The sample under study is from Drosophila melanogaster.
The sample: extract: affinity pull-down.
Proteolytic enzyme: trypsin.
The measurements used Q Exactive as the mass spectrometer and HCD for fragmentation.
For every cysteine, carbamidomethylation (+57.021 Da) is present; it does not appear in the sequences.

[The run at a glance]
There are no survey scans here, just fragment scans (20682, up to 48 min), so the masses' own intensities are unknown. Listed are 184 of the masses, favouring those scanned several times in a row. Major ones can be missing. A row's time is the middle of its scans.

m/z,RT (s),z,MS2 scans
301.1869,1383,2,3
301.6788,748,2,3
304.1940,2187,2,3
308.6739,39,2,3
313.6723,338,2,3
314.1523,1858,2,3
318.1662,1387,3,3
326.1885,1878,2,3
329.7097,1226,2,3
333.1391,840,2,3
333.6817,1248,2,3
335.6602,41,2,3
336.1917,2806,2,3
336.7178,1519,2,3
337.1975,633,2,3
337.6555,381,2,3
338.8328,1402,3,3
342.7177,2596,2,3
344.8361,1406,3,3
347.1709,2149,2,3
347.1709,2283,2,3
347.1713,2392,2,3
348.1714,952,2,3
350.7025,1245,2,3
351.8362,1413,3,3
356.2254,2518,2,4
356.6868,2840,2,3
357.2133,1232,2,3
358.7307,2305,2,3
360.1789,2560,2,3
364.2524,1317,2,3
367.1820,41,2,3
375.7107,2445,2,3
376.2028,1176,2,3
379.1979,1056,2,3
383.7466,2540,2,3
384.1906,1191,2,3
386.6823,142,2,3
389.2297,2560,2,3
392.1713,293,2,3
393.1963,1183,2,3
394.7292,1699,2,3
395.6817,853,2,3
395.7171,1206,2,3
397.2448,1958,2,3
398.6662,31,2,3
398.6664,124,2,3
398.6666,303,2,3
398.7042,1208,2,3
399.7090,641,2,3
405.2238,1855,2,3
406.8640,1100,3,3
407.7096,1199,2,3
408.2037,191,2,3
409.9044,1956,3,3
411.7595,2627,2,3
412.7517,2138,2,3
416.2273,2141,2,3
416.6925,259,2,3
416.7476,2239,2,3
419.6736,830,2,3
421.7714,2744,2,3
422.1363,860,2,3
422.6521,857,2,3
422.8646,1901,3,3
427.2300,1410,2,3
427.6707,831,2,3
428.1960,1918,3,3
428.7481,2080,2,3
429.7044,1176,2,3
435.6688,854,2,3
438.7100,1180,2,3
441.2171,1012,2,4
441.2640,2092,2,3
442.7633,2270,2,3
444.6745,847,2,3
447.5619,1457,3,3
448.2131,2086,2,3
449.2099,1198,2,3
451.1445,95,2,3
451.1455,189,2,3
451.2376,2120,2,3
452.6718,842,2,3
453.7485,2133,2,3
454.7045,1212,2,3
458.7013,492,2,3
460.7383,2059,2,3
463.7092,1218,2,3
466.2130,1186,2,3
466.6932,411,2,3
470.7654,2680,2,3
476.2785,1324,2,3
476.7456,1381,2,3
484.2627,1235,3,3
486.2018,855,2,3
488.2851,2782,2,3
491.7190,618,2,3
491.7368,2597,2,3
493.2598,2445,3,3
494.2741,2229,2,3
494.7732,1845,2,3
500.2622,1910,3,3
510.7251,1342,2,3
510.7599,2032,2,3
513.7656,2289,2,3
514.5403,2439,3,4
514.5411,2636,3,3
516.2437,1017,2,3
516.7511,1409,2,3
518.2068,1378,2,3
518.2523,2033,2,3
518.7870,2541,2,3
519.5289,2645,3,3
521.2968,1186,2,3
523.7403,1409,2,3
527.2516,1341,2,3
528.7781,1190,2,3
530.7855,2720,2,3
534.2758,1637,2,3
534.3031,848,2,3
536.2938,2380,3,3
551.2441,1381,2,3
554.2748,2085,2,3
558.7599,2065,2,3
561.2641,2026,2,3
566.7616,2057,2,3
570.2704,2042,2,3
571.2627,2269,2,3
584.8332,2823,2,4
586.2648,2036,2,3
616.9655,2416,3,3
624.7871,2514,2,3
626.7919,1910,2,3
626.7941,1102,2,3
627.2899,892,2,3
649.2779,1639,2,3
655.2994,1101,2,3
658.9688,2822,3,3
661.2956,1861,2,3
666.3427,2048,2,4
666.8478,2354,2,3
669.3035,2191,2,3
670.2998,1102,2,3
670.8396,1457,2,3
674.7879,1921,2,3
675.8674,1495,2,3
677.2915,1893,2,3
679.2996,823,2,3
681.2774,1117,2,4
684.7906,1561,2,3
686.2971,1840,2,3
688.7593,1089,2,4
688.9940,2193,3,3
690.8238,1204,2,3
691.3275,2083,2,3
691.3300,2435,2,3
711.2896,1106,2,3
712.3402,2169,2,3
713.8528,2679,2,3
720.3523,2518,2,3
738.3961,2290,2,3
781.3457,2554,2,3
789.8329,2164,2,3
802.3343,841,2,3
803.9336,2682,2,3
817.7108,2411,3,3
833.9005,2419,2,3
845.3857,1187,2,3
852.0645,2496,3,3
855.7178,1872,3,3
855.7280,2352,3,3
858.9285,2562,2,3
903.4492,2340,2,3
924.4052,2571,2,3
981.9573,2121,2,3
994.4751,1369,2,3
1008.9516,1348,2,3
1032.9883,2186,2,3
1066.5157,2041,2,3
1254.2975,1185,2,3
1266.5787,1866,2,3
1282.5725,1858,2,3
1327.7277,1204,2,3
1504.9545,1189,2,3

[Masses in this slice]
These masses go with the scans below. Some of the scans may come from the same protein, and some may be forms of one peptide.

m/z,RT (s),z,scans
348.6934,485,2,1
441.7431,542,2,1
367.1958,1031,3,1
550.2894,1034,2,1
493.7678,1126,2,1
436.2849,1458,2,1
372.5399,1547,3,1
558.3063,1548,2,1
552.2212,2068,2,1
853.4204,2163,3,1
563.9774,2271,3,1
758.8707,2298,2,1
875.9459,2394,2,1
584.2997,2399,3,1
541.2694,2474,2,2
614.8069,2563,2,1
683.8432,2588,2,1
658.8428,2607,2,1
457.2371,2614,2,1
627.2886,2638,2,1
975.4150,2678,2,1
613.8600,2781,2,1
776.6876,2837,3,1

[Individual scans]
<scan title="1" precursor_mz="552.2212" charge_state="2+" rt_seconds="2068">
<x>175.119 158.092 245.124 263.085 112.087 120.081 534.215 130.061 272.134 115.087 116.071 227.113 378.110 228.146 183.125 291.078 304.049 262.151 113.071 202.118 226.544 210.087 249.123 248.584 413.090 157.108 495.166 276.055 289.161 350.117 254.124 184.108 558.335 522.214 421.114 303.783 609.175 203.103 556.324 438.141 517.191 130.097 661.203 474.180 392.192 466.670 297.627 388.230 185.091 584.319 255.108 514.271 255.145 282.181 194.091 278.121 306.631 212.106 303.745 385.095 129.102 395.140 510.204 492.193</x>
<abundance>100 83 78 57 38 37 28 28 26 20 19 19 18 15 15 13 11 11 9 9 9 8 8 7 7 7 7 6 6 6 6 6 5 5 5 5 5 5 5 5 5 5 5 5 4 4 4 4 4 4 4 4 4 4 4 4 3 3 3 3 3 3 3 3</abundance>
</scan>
Explained peaks: no assignments
Putative peptide: no reliable match

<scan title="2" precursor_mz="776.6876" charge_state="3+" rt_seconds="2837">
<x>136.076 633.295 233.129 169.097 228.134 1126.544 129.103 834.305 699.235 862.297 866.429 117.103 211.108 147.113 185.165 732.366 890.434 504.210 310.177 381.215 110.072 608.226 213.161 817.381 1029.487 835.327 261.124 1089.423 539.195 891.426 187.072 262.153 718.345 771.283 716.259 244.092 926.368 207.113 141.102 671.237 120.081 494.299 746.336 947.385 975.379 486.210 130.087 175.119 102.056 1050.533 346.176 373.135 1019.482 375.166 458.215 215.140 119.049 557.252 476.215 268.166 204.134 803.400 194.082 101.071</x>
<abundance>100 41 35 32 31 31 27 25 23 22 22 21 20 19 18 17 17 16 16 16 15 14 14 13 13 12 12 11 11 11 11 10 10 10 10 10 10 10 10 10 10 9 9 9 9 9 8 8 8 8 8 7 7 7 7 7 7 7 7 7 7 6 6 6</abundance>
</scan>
Explained peaks: y1 +K 147.113, y2 +Y 310.177, y3 +A 381.215, y4 +L 494.299, y8 866.429, y9 +Y 1029.487, y10 +P 1126.544, b2 +VQ 228.134, b8 926.368, b9 +Y 1089.423, y1-H2O 129.103, y1-NH3 130.087, b2-NH3 211.108, internal GGE 244.092, internal GGEE 373.135, internal PYGG 375.166, internal PYGGE 504.210, internal PSHGCC 699.235, imm(Q) 101.071, imm(E) 102.056, imm(H) 110.072, imm(Y) 136.076
Putative peptide: VQPSHGCCYIPYGGEELAYK
Confidence: near certain, 99%
Other contenders: nothing close
From: LD46156p (CG10527, Q8MR08)

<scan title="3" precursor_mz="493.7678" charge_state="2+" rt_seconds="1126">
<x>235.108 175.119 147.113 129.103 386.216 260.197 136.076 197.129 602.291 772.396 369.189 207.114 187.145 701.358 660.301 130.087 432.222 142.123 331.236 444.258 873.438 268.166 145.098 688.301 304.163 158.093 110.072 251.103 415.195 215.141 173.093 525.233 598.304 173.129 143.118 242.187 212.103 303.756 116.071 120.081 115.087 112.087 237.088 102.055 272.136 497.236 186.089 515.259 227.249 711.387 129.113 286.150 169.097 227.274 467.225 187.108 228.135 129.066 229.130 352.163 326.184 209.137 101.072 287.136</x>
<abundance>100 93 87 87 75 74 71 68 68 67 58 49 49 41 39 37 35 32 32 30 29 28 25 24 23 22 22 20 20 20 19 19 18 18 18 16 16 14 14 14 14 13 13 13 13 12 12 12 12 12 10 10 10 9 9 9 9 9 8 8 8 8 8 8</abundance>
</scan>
Explained peaks: y1 +R 175.119, y3 +PN 386.216, y4 +E 515.259, y5 +S 602.291, y6 +V 701.358, y7 +A 772.396, y8 +T 873.438, b2 +IT 215.141, y1-NH3 158.093, y2-NH3 272.136, y3-NH3 369.189, b2-H2O 197.129, b3-H2O 268.166, a2 187.145, imm(E) 102.055, imm(R-NH3) 112.087, imm(R) 129.113
Putative peptide: ITAVSEPNR
Confidence: near certain, 99%
Other contenders: nothing close
From: Glucosidase 2 subunit beta (GCS2beta, Q9VJD1)

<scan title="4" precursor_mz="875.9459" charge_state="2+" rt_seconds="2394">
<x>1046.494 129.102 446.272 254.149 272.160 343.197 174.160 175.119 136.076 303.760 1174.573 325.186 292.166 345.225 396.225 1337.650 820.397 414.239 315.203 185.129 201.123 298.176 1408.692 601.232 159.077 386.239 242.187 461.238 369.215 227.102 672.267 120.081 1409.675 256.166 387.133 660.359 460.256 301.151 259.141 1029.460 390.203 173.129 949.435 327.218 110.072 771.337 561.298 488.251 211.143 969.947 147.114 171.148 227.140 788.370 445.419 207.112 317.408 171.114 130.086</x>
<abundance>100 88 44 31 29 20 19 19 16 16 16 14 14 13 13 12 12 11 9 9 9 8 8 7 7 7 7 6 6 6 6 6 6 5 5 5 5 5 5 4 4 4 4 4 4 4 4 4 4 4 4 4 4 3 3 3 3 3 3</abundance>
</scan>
Explained peaks: y1 +R 175.119, y4 +AVT 446.272, y5 +D 561.298, y6 +V 660.359, y7 +C 820.397, y8 +E 949.435, y9 +P 1046.494, y10 +K 1174.573, y11 +Y 1337.650, y12 +A 1408.692, b2 +AS 159.077, b3 +L 272.160, b4 +A 343.197, b5 +A 414.239, y2-NH3 259.141, y9-NH3 1029.460, b3-H2O 254.149, b4-H2O 325.186, b5-H2O 396.225, a4 315.203, a5 386.239, internal AV 171.114, internal SL-CO 173.129, internal LA 185.129, internal SL 201.123, internal PE 227.102, internal LAA 256.166, internal YK 292.166, internal PEC 387.133, internal AYKP 460.256, internal PECVDA 672.267, imm(Y) 136.076
Putative peptide: ASLAAYKPECVDAVTR
Confidence: near certain, 99%
Other contenders: nothing close
From: Serine protease K12H4.7 (Dmel\CG9953, Q9VS02)

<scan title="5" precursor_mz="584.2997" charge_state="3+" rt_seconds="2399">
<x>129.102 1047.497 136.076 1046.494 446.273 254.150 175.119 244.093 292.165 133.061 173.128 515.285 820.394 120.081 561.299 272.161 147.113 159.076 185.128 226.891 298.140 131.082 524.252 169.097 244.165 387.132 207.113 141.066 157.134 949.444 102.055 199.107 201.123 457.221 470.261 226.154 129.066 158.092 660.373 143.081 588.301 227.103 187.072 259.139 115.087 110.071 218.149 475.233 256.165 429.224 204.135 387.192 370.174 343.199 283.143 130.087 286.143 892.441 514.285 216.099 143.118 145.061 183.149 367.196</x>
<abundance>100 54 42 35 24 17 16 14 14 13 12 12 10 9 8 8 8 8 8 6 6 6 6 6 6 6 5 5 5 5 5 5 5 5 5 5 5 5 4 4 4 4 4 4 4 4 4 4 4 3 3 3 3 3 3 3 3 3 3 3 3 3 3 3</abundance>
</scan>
Same neutral mass as scan 4, at another charge and at about the same time. Recurring here: scan 4's b4, y1, y4, y5, y6, y7, y8 and y9.
Explained peaks: y1 +R 175.119, y4 +AVT 446.273, y5 +D 561.299, y6 +V 660.373, y7 +C 820.394, y8 +E 949.444, y9 +P 1046.494, b2 +AS 159.076, b3 +L 272.161, b4 +A 343.199, y1-NH3 158.092, y2-NH3 259.139, b2-H2O 141.066, b3-H2O 254.150, a2 131.082, a3 244.165, internal LAA 256.165, internal PEC 387.132, imm(E) 102.055, imm(Y) 136.076
Putative peptide: ASLAAYKPECVDAVTR
Confidence: near certain, 99%
Other contenders: nothing close
From: Serine protease K12H4.7 (Dmel\CG9953, Q9VS02)

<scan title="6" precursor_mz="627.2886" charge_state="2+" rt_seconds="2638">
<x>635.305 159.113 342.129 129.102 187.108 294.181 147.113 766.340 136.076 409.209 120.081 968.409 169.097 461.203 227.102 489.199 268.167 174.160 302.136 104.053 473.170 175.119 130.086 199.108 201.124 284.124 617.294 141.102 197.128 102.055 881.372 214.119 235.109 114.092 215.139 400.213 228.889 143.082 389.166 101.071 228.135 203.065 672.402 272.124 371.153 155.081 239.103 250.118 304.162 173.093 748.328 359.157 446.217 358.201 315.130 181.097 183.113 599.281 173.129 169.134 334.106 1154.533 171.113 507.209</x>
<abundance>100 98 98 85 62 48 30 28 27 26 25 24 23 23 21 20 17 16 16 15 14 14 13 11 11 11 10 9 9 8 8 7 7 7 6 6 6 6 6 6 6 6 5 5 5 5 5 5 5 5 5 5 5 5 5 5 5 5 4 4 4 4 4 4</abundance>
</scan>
Explained peaks: y1 +K 147.113, y2 +F 294.181, y3 +D 409.209, y5 +PE 635.305, y6 +M 766.340, y7 +D 881.372, y8 +S 968.409, b2 +VS 187.108, y1-H2O 129.102, y1-NH3 130.086, y5-H2O 617.294, y6-H2O 748.328, b2-H2O 169.097, b3-H2O 268.167, a2 159.113, internal PE-CO 199.108, internal SD 203.065, internal PE 227.102, internal VSD-H2O 284.124, internal VSD 302.136, internal SDM 334.106, internal PED 342.129, internal SVSD 389.166, internal DMPE 473.170, internal PEDF 489.199, imm(E) 102.055, imm(M) 104.053, imm(F) 120.081
Putative peptide: VSVSDMPEDFK
Confidence: near certain, 99%
Other contenders: nothing close
From: Cytoplasmic aconitate hydratase (C7LA95)

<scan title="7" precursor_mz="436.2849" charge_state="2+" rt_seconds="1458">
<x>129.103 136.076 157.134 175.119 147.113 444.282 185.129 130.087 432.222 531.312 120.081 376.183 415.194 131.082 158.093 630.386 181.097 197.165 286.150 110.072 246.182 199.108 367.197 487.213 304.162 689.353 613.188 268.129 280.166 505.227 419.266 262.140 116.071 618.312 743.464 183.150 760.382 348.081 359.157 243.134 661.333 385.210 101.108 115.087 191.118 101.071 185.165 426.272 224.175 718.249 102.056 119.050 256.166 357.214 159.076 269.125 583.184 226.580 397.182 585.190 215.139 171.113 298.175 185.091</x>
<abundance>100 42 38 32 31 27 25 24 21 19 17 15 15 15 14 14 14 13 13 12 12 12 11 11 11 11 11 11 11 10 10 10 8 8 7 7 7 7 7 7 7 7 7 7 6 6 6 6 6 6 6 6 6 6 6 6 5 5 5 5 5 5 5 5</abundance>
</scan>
Explained peaks: y1 +K 147.113, y2 +V 246.182, y4 +PT 444.282, y5 +S 531.312, y6 +V 630.386, y7 +L 743.464, y1-H2O 129.103, y1-NH3 130.087, y4-H2O 426.272, b2-H2O 224.175, a1 101.108
Putative peptide: KLVSPTVK
Confidence: near certain, 99%
Other contenders: nothing close
From: Eukaryotic translation initiation factor 2 subunit 1 (eIF2alpha, P41374)
Likely also present: LAALENDK, charge 2, m/z 437.24; its peaks: b2 185.129, b3 256.166, y2 262.140, y3 376.183, y4 505.227, y5 618.312, y7 760.382

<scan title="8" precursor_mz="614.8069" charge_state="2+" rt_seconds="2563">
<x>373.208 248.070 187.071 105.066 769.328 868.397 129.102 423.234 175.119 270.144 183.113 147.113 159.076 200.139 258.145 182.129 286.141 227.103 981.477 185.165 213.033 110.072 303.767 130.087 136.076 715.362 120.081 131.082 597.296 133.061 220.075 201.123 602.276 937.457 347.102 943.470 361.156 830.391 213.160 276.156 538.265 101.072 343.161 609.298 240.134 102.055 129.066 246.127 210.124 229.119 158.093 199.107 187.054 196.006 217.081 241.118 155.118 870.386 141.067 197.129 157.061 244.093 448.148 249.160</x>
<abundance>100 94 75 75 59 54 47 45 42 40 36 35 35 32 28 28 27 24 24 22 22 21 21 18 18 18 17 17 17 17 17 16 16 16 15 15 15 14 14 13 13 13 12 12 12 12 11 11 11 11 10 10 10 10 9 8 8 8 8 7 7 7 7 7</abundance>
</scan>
Explained peaks: y1 +K 147.113, y2 +E 276.156, y3 +P 373.208, y6 +GGD 602.276, y7 +L 715.362, y8 +D 830.391, y9 +L 943.470, b2 +DA 187.071, b3 +V 286.141, y1-H2O 129.102, y1-NH3 130.087, a2 159.076, a3 258.145, internal DLGG 343.161, imm(E) 102.055
Putative peptide: DAVLDLGGDPEK
Confidence: near certain, 99%
Other contenders: nothing close
From: Cytoplasmic aconitate hydratase (C7LA95)
Likely also present: SCLVCADTFR, charge 2, m/z 614.78; its peaks: y1 175.119, b2 248.070, b3 361.156, y3 423.234, y4 538.265, y5 609.298, y6 769.328, y7 868.397, y8 981.477

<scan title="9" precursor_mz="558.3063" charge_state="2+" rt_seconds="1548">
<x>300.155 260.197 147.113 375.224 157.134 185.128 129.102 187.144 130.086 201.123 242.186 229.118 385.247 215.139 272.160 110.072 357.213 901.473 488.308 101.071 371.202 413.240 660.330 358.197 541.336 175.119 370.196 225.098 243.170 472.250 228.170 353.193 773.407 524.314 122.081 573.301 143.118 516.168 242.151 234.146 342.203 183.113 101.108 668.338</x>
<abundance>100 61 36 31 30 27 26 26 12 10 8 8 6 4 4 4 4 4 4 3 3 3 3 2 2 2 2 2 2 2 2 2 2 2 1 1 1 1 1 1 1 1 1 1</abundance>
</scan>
Explained peaks: y1 +K 147.113, y2 +S 234.146, y3 +H 371.202, y4 +T 472.250, y5 +T 573.301, y6 +S 660.330, y7 +L 773.407, y9 +GA 901.473, b2 +TL 215.139, b3 +G 272.160, y1-H2O 129.102, y1-NH3 130.086, y3-H2O 353.193, a2 187.144, internal LGA 242.151, imm(K) 101.108, imm(H) 110.072
Putative peptide: TLGALSTTHSK
Confidence: near certain, 99%
Other contenders: nothing close
From: (S)-3-amino-2-methylpropionate transaminase (Gabat, Q8MYV0)

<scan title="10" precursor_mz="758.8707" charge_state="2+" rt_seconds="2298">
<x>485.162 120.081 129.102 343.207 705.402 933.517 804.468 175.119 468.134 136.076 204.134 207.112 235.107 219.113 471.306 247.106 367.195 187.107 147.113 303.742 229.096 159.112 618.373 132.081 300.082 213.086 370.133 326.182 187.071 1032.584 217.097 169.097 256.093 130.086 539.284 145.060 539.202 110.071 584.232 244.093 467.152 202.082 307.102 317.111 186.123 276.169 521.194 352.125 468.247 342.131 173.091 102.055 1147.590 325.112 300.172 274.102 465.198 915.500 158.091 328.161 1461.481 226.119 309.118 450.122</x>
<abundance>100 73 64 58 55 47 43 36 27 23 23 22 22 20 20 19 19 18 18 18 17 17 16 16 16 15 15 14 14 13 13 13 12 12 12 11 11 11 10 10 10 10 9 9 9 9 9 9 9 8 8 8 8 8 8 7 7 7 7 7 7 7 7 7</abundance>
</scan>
Explained peaks: y1 +R 175.119, y3 +PA 343.207, y4 +K 471.306, y5 +F 618.373, y6 +S 705.402, y7 +V 804.468, y8 +E 933.517, y9 +V 1032.584, b3 +(-17.03)-QGS 256.093, b4 +N 370.133, b5 +D 485.162, b6 +V 584.232, y1-NH3 158.091, y3-NH3 326.182, y8-H2O 915.500, b4-H2O 352.125, b5-H2O 467.152, b5-NH3 468.134, internal GS 145.060, internal VS-CO 159.112, internal PA 169.097, internal VS 187.107, internal SN 202.082, internal SF-CO 207.112, internal SF-H2O 217.097, internal SF 235.107, internal FK 276.169, internal SND 317.111, imm(E) 102.055, imm(F) 120.081
Putative peptide: (-17.03)-QGSNDVEVSFKPAR
Confidence: near certain, 99%
Other contenders: nothing close
From: Cytoplasmic aconitate hydratase (C7LA95)

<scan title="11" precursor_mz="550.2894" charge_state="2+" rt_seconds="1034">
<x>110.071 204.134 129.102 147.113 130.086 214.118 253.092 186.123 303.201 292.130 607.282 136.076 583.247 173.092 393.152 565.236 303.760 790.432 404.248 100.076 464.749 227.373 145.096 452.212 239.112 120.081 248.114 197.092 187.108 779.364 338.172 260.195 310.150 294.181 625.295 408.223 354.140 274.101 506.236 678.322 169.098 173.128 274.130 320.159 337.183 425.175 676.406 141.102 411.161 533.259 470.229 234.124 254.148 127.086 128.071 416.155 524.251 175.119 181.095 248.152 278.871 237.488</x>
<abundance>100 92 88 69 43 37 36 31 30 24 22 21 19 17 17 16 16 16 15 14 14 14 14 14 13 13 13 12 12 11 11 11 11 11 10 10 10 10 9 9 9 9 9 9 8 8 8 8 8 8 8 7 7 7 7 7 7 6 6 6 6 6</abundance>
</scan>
Explained peaks: y1 +K 147.113, y2 +G 204.134, y3 +V 303.201, y4 +T 404.248, y8 790.432, b2 +AT 173.092, b3 +H 310.150, b4 +D 425.175, b6 +GT 583.247, b6^2 292.130, y1-H2O 129.102, y1-NH3 130.086, y2-H2O 186.123, y2-NH3 187.108, b6-H2O 565.236, b7-H2O 678.322, b8-H2O 779.364, a2 145.096, internal TH 239.112, internal HD 253.092, internal DGT 274.101, internal THD 354.140, internal THDG 411.161, imm(H) 110.071
Putative peptide: ATHDGTITVGK
Confidence: near certain, 99%
Other contenders: nothing close
From: LD46156p (CG10527, Q8MR08)

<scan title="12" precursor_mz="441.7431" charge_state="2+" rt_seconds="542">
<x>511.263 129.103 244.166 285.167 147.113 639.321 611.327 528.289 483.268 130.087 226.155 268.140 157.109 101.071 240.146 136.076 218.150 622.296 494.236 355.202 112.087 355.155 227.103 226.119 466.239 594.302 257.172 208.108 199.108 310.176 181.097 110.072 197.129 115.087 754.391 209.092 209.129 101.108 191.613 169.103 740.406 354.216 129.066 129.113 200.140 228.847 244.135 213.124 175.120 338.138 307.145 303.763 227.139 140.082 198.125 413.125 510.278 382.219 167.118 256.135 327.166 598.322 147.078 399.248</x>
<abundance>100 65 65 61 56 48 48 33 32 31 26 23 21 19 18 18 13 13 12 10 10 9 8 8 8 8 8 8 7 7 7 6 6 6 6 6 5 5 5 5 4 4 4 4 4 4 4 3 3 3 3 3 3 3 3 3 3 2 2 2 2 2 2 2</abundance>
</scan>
Explained peaks: y1 +K 147.113, y2 +P 244.166, y5 +PEQ 598.322, b2 +RQ 285.167, b3 +P 382.219, b4 +E 511.263, b4^2 256.135, b5 +Q 639.321, y1-H2O 129.103, y1-NH3 130.087, y2-H2O 226.155, y2-NH3 227.139, y3-H2O 354.216, y3-NH3 355.202, b2-NH3 268.140, b4-NH3 494.236, b5-NH3 622.296, a1 129.113, a2 257.172, a4 483.268, a5 611.327, internal QP-CO 198.125, internal PE-CO 199.108, internal PE-H2O 209.092, internal QP 226.119, internal PE 227.103, imm(Q) 101.071, imm(K) 101.108, imm(R-NH3) 112.087
Putative peptide: RQPEQPK
Confidence: near certain, 99%
Other contenders: nothing close
From: Large ribosomal subunit protein eL21 (RpL21, Q9V9M7)

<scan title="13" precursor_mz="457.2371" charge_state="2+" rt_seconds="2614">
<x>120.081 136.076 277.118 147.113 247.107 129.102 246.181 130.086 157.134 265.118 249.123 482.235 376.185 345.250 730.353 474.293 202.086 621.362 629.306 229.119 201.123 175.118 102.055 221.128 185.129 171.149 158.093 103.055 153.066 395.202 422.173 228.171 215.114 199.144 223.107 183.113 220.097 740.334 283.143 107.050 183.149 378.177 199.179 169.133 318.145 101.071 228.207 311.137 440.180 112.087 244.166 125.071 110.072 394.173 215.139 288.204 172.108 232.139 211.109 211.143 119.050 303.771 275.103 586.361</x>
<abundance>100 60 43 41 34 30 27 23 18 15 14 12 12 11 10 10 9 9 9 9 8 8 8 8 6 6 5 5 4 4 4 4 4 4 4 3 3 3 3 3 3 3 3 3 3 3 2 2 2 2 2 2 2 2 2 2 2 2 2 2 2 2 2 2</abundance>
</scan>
Explained peaks: y1 +K 147.113, y2 +V 246.181, y3 +V 345.250, y4 +E 474.293, y5 +F 621.362, b3 +EYF 440.180, y1-H2O 129.102, y1-NH3 130.086, y2-H2O 228.171, b2-H2O 275.103, b3-H2O 422.173, a1 102.055, a2 265.118, internal VV-CO 171.149, internal VV 199.144, internal EV-CO 201.123, internal EV-H2O 211.109, internal EV 229.119, internal FE-CO 249.123, internal FE 277.118, internal YF-CO 283.143, internal YF 311.137, internal FEV 376.185, imm(F) 120.081, imm(Y) 136.076
Putative peptide: EYFEVVK
Confidence: near certain, 99%
Other contenders: nothing close
From: Serine protease K12H4.7 (Dmel\CG9953, Q9VS02)

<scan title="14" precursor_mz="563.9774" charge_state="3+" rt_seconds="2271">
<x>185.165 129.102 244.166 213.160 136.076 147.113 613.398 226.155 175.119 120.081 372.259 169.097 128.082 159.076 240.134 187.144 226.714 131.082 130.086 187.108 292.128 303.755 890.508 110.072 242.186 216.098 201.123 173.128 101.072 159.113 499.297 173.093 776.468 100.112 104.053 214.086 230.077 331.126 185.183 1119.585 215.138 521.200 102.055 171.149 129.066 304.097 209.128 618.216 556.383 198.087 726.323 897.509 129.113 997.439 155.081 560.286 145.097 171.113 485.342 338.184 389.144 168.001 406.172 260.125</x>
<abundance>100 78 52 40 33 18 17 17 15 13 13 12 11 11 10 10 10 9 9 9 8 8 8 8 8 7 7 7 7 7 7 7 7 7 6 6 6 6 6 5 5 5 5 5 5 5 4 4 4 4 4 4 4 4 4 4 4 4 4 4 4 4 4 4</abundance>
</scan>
Explained peaks: y1 +K 147.113, y2 +P 244.166, y3 +K 372.259, y4 +L 485.342, y5 +A 556.383, y6 +G 613.398, y7 +Y 776.468, y8 +N 890.508, y10 +ND 1119.585, y10^2 560.286, b2 +LV 213.160, y1-H2O 129.102, y1-NH3 130.086, y2-H2O 226.155, a2 185.165, internal GA-CO 101.072, internal GA 129.066, internal SA-CO 131.082, internal AT-CO 145.097, internal AT-H2O 155.081, internal SA 159.076, internal VS-CO 159.113, internal VS-H2O 169.097, internal AT 173.093, internal VS 187.108, internal TN-H2O 198.087, internal TN 216.098, internal ND 230.077, internal LK 242.186, internal SAT 260.125, internal YGA 292.128, internal TND 331.126, internal NYGA 406.172, imm(Y) 136.076
Putative peptide: LVVSATNDNYGALKPK
Confidence: near certain, 99%
Other contenders: nothing close
From: Serine protease K12H4.7 (Dmel\CG9953, Q9VS02)

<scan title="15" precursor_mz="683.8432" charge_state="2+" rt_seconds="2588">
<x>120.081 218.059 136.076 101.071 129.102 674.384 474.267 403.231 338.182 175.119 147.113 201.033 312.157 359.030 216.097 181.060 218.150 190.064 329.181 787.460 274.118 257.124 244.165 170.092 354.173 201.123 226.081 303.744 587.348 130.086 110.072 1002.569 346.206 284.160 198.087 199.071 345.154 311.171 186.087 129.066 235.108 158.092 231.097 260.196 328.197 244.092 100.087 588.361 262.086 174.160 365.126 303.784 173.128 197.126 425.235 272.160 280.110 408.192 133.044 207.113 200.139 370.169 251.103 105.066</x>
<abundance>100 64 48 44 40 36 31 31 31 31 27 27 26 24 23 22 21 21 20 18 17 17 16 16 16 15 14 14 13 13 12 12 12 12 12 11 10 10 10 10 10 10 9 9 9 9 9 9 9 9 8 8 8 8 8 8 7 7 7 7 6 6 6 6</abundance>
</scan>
Explained peaks: y1 +K 147.113, y2 +A 218.150, y3 +Q 346.206, y4 +G 403.231, y5 +A 474.267, y6 +L 587.348, y7 +S 674.384, y8 +I 787.460, y10 +SQ 1002.569, b2 +GC 218.059, b3 +F 365.126, y1-H2O 129.102, y1-NH3 130.086, y2-H2O 200.139, y2-NH3 201.123, y3-H2O 328.197, y3-NH3 329.181, a2 190.064, internal AGQ 257.124, internal SLA 272.160, imm(Q) 101.071, imm(F) 120.081, imm(C(cam)) 133.044
Putative peptide: GCFSQISLAGQAK
Confidence: near certain, 99%
Other contenders: nothing close
From: GH06474p (Dmel\CG4377, Q9W2C4)

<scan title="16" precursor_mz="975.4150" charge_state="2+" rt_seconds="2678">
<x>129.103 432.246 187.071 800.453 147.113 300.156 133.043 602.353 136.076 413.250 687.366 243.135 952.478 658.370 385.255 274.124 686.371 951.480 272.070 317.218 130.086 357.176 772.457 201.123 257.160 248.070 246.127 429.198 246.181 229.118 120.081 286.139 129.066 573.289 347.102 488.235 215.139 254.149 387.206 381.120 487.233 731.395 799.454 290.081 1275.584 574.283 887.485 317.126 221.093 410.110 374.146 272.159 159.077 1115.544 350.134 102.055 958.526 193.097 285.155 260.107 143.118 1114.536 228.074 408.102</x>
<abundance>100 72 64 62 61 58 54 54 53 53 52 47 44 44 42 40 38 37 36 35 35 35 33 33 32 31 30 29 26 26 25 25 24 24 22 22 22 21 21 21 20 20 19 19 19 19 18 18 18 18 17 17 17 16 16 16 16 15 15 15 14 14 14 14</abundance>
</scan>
Explained peaks: y1 +K 147.113, y2 +V 246.181, y3 +A 317.218, y4 +D 432.246, y6 +GI 602.353, y7 +E 731.395, y9 +GY 951.480, y10 +Y 1114.536, b2 +AD 187.071, b3 +I 300.156, b4 +E 429.198, y1-H2O 129.103, y1-NH3 130.086, a2 159.077, a3 272.159, internal GID 286.139, internal GYE 350.134, internal GIDA 357.176, internal CYG 381.120, internal CSC 408.102, imm(E) 102.055, imm(C(cam)) 133.043, imm(Y) 136.076, y9 isotope 952.478, y10 isotope 1115.544
Putative peptide: ADIECSCYGYEGIDAVK
Confidence: near certain, 99%
Other contenders: nothing close
From: Eukaryotic translation initiation factor 2 subunit 1 (eIF2alpha, P41374)

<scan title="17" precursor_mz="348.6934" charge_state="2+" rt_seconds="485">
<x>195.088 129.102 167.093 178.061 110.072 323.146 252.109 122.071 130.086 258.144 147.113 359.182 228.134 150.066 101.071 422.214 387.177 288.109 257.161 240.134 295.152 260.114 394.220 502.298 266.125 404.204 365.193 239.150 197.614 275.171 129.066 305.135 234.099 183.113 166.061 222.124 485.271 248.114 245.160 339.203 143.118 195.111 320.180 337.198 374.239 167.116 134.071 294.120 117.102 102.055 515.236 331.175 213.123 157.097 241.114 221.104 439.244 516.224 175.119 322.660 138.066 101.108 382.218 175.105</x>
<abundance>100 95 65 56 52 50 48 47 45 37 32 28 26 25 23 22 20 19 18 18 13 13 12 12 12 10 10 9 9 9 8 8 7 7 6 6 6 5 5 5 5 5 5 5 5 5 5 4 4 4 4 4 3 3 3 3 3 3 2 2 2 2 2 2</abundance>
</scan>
Explained peaks: y1 +K 147.113, y2 +Q 275.171, y3 +V 374.239, y5 +GA 502.298, y6^2 +H 320.180, b2 +GH 195.088, b3 +G 252.109, b4 +A 323.146, b5 +V 422.214, y1-H2O 129.102, y1-NH3 130.086, y2-H2O 257.161, y2-NH3 258.144, y5-NH3 485.271, b3-H2O 234.099, b4-H2O 305.135, b5-H2O 404.204, a2 167.093, a4 295.152, a5 394.220, internal GA 129.066, internal VQ 228.134, internal HGA 266.125, internal HGAV 365.193, imm(Q) 101.071, imm(K) 101.108, imm(H) 110.072
Putative peptide: GHGAVQK
Confidence: near certain, 99%
Other contenders: nothing close
From: Large ribosomal subunit protein eL21 (RpL21, Q9V9M7)

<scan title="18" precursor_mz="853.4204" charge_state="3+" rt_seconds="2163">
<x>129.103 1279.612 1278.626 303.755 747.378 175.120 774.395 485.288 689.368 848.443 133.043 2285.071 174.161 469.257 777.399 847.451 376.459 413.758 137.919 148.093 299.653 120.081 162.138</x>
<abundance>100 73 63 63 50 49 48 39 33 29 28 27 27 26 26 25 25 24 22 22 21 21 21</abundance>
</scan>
Explained peaks: no assignments
Putative peptide: not identified

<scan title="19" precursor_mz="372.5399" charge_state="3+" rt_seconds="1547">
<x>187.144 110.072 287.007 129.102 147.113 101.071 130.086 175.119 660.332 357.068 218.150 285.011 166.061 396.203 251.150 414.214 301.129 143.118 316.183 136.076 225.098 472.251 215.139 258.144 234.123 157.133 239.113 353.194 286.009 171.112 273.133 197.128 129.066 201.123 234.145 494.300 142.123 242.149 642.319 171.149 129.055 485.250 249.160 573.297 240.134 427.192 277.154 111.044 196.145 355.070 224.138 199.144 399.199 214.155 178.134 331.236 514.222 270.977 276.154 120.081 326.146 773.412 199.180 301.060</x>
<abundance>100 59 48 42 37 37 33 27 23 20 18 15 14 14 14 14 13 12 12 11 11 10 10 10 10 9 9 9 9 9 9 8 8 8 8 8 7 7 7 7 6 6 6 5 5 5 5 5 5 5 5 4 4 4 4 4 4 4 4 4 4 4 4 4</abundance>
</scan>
Same neutral mass as scan 9, at another charge and at about the same time. Recurring here: scan 9's b2, y1, y2, y4, y5, y6 and y7.
Explained peaks: y1 +K 147.113, y2 +S 234.145, y4 +TH 472.251, y5 +T 573.297, y6 +S 660.332, y7 +L 773.412, b2 +TL 215.139, b10^2 485.250, y1-H2O 129.102, y1-NH3 130.086, y3-H2O 353.194, y6-H2O 642.319, y8-NH3^2 414.214, b2-H2O 197.128, a2 187.144, internal LGA 242.149, internal THS 326.146, internal STTH 427.192, imm(H) 110.072
Putative peptide: TLGALSTTHSK
Confidence: near certain, 99%
Other contenders: nothing close
From: (S)-3-amino-2-methylpropionate transaminase (Gabat, Q8MYV0)

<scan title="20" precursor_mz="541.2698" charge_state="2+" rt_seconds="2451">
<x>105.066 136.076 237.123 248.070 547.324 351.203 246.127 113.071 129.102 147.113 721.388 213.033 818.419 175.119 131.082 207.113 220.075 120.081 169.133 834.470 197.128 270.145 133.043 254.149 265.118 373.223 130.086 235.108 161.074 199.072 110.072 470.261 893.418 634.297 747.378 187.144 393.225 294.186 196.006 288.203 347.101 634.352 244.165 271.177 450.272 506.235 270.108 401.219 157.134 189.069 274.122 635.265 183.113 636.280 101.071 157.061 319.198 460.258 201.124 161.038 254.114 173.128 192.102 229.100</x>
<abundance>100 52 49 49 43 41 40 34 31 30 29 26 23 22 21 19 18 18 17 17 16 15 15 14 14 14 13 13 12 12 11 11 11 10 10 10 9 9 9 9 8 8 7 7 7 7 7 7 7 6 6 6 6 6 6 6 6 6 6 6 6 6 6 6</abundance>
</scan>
Explained peaks: y1 +K 147.113, y3 +GF 351.203, y4 +V 450.272, y5 +P 547.324, y6 +S 634.352, y7 +S 721.388, y8 +L 834.470, b2 +SC 248.070, y1-H2O 129.102, y1-NH3 130.086, a2 220.075, internal PVG 254.149, internal PVGF 401.219, imm(F) 120.081, imm(C(cam)) 133.043
Putative peptide: SCLSSPVGFK
Confidence: near certain, 99%
Other contenders: nothing close
From: Cytoplasmic aconitate hydratase (C7LA95)

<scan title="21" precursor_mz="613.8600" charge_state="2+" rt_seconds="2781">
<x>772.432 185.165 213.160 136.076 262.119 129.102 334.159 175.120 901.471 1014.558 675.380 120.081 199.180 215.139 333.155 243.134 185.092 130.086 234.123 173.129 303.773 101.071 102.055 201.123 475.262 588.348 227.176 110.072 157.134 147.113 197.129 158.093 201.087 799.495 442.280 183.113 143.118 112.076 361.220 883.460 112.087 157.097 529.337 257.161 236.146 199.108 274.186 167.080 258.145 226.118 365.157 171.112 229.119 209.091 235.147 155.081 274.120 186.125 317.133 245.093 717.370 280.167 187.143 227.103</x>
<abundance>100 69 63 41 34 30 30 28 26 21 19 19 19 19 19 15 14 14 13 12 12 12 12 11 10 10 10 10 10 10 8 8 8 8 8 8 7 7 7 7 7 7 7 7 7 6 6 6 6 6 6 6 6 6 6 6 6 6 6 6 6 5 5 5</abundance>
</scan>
Explained peaks: y1 +R 175.120, y2 +V 274.186, y3 +S 361.220, y4 +N 475.262, y5 +I 588.348, y6 +S 675.380, y7 +P 772.432, y8 +E 901.471, y9 +I 1014.558, b2 +VL 213.160, y1-NH3 158.093, y2-NH3 257.161, y8-H2O 883.460, a2 185.165, internal PS-CO 157.097, internal PS-H2O 167.080, internal SI-CO 173.129, internal SI-H2O 183.113, internal PS 185.092, internal EP-CO 199.108, internal LI-CO 199.180, internal SI 201.123, internal EP-H2O 209.091, internal IE-CO 215.139, internal EP 227.103, internal LI 227.176, internal IE 243.134, imm(E) 102.055, imm(R-NH3) 112.087
Putative peptide: VLIEPSINSVR
Confidence: near certain, 99%
Other contenders: nothing close
From: Actin-related protein 2/3 complex subunit 4 (Arpc4, Q9VMH2)

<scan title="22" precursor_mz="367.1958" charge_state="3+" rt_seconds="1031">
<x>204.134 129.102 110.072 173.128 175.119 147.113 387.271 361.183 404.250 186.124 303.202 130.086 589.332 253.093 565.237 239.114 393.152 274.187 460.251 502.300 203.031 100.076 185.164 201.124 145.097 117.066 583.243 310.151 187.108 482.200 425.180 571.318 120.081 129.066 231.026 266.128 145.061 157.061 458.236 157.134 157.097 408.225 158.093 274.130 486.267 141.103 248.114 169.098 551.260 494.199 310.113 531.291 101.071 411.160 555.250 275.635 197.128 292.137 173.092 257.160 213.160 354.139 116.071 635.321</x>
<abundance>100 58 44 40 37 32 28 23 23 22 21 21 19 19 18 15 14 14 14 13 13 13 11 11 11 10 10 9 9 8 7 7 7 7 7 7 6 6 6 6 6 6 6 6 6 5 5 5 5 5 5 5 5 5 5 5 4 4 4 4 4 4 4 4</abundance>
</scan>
Same neutral mass as scan 11, in a different charge state and at about the same time. Shared peaks include that scan's b2, b3, b4, b6, y1, y2, y3 and y4.
Explained peaks: y1 +K 147.113, y2 +G 204.134, y3 +V 303.202, y4 +T 404.250, b2 +AT 173.092, b3 +H 310.151, b4 +D 425.180, b5 +G 482.200, b6 +T 583.243, y1-H2O 129.102, y1-NH3 130.086, y2-H2O 186.124, y2-NH3 187.108, b3-H2O 292.137, b6-H2O 565.237, a2 145.097, a6 555.250, internal HDG 310.113, internal THD 354.139, internal THDG 411.160, imm(H) 110.072
Putative peptide: ATHDGTITVGK
Confidence: near certain, 99%
Other contenders: nothing close
From: LD46156p (CG10527, Q8MR08)

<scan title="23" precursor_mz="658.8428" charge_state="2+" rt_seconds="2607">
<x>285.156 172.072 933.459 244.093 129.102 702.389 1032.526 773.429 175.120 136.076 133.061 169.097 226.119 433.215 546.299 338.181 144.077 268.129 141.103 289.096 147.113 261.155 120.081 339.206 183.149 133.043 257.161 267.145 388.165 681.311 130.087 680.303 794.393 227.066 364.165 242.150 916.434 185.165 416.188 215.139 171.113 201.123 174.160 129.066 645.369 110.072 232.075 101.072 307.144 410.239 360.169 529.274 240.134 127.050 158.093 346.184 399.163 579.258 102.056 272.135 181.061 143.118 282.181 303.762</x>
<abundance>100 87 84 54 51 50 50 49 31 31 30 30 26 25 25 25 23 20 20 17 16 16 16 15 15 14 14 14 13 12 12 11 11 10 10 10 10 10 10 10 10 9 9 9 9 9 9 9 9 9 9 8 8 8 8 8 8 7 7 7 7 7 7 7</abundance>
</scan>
Explained peaks: y1 +R 175.120, y3 +GN 346.184, y4 +S 433.215, y5 +L 546.299, y6 +V 645.369, y7 +G 702.389, y8 +A 773.429, y9 +C 933.459, y10 +V 1032.526, b2 +NG 172.072, b3 +L 285.156, y1-NH3 158.093, y2-NH3 272.135, y4-NH3 416.188, y5-NH3 529.274, y9-NH3 916.434, b3-H2O 267.145, b3-NH3 268.129, a2 144.077, a3 257.161, internal AG-CO 101.072, internal AG 129.066, internal GL-CO 143.118, internal GL 171.113, internal LS 201.123, internal CA 232.075, internal CAG 289.096, internal VCAG 388.165, imm(C(cam)) 133.043
Putative peptide: NGLVCAGVLSGNR
Confidence: near certain, 99%
Other contenders: nothing close
From: Cytoplasmic aconitate hydratase (C7LA95)

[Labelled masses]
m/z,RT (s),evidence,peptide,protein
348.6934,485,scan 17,GHGAVQK,RpL21
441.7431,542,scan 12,RQPEQPK,RpL21
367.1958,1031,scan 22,ATHDGTITVGK,LD46156p (Q8MR08)
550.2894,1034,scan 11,ATHDGTITVGK,LD46156p (Q8MR08)
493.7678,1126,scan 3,ITAVSEPNR,GCS2beta
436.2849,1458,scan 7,KLVSPTVK,eIF2alpha
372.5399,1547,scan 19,TLGALSTTHSK,Gabat
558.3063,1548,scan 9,TLGALSTTHSK,Gabat
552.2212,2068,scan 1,unlabelled,-
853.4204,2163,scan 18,unlabelled,-
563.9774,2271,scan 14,LVVSATNDNYGALKPK,Serine protease K12H4.7 (Q9VS02)
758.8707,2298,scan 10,(-17.03)-QGSNDVEVSFKPAR,Cytoplasmic aconitate hydratase (C7LA95)
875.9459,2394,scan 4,ASLAAYKPECVDAVTR,Serine protease K12H4.7 (Q9VS02)
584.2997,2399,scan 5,ASLAAYKPECVDAVTR,Serine protease K12H4.7 (Q9VS02)
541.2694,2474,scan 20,SCLSSPVGFK,Cytoplasmic aconitate hydratase (C7LA95)
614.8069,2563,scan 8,DAVLDLGGDPEK,Cytoplasmic aconitate hydratase (C7LA95)
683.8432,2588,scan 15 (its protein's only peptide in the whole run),GCFSQISLAGQAK,GH06474p (Q9W2C4) (rests on one peptide)
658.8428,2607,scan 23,NGLVCAGVLSGNR,Cytoplasmic aconitate hydratase (C7LA95)
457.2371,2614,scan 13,EYFEVVK,Serine protease K12H4.7 (Q9VS02)
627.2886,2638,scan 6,VSVSDMPEDFK,Cytoplasmic aconitate hydratase (C7LA95)
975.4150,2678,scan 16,ADIECSCYGYEGIDAVK,eIF2alpha
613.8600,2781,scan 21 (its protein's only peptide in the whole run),VLIEPSINSVR,Arpc4 (rests on one peptide)
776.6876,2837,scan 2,VQPSHGCCYIPYGGEELAYK,LD46156p (Q8MR08)

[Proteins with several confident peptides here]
- Scans 2, 11 and 22: 2 peptides of LD46156p (CG10527, Q8MR08). These scans cover residues 270-300 of its 308 residues.
- Scans 4, 5, 13 and 14: 3 peptides of Serine protease K12H4.7 (Dmel\CG9953, Q9VS02). These scans cover residues 218-240 and 418-433 of its 508 residues.
- Scans 6, 8, 10, 20 and 23: 5 peptides of Cytoplasmic aconitate hydratase (C7LA95). These scans cover residues 106-119, 139-150, 422-442 and 567-579 of its 932 residues.
- Scans 7 and 16: 2 peptides of Eukaryotic translation initiation factor 2 subunit 1 (eIF2alpha, P41374). These scans cover residues 181-188 and 191-207 of its 341 residues.
- Scans 12 and 17: 2 peptides of Large ribosomal subunit protein eL21 (RpL21, Q9V9M7). These scans cover residues 44-50 and 130-136 of its 159 residues.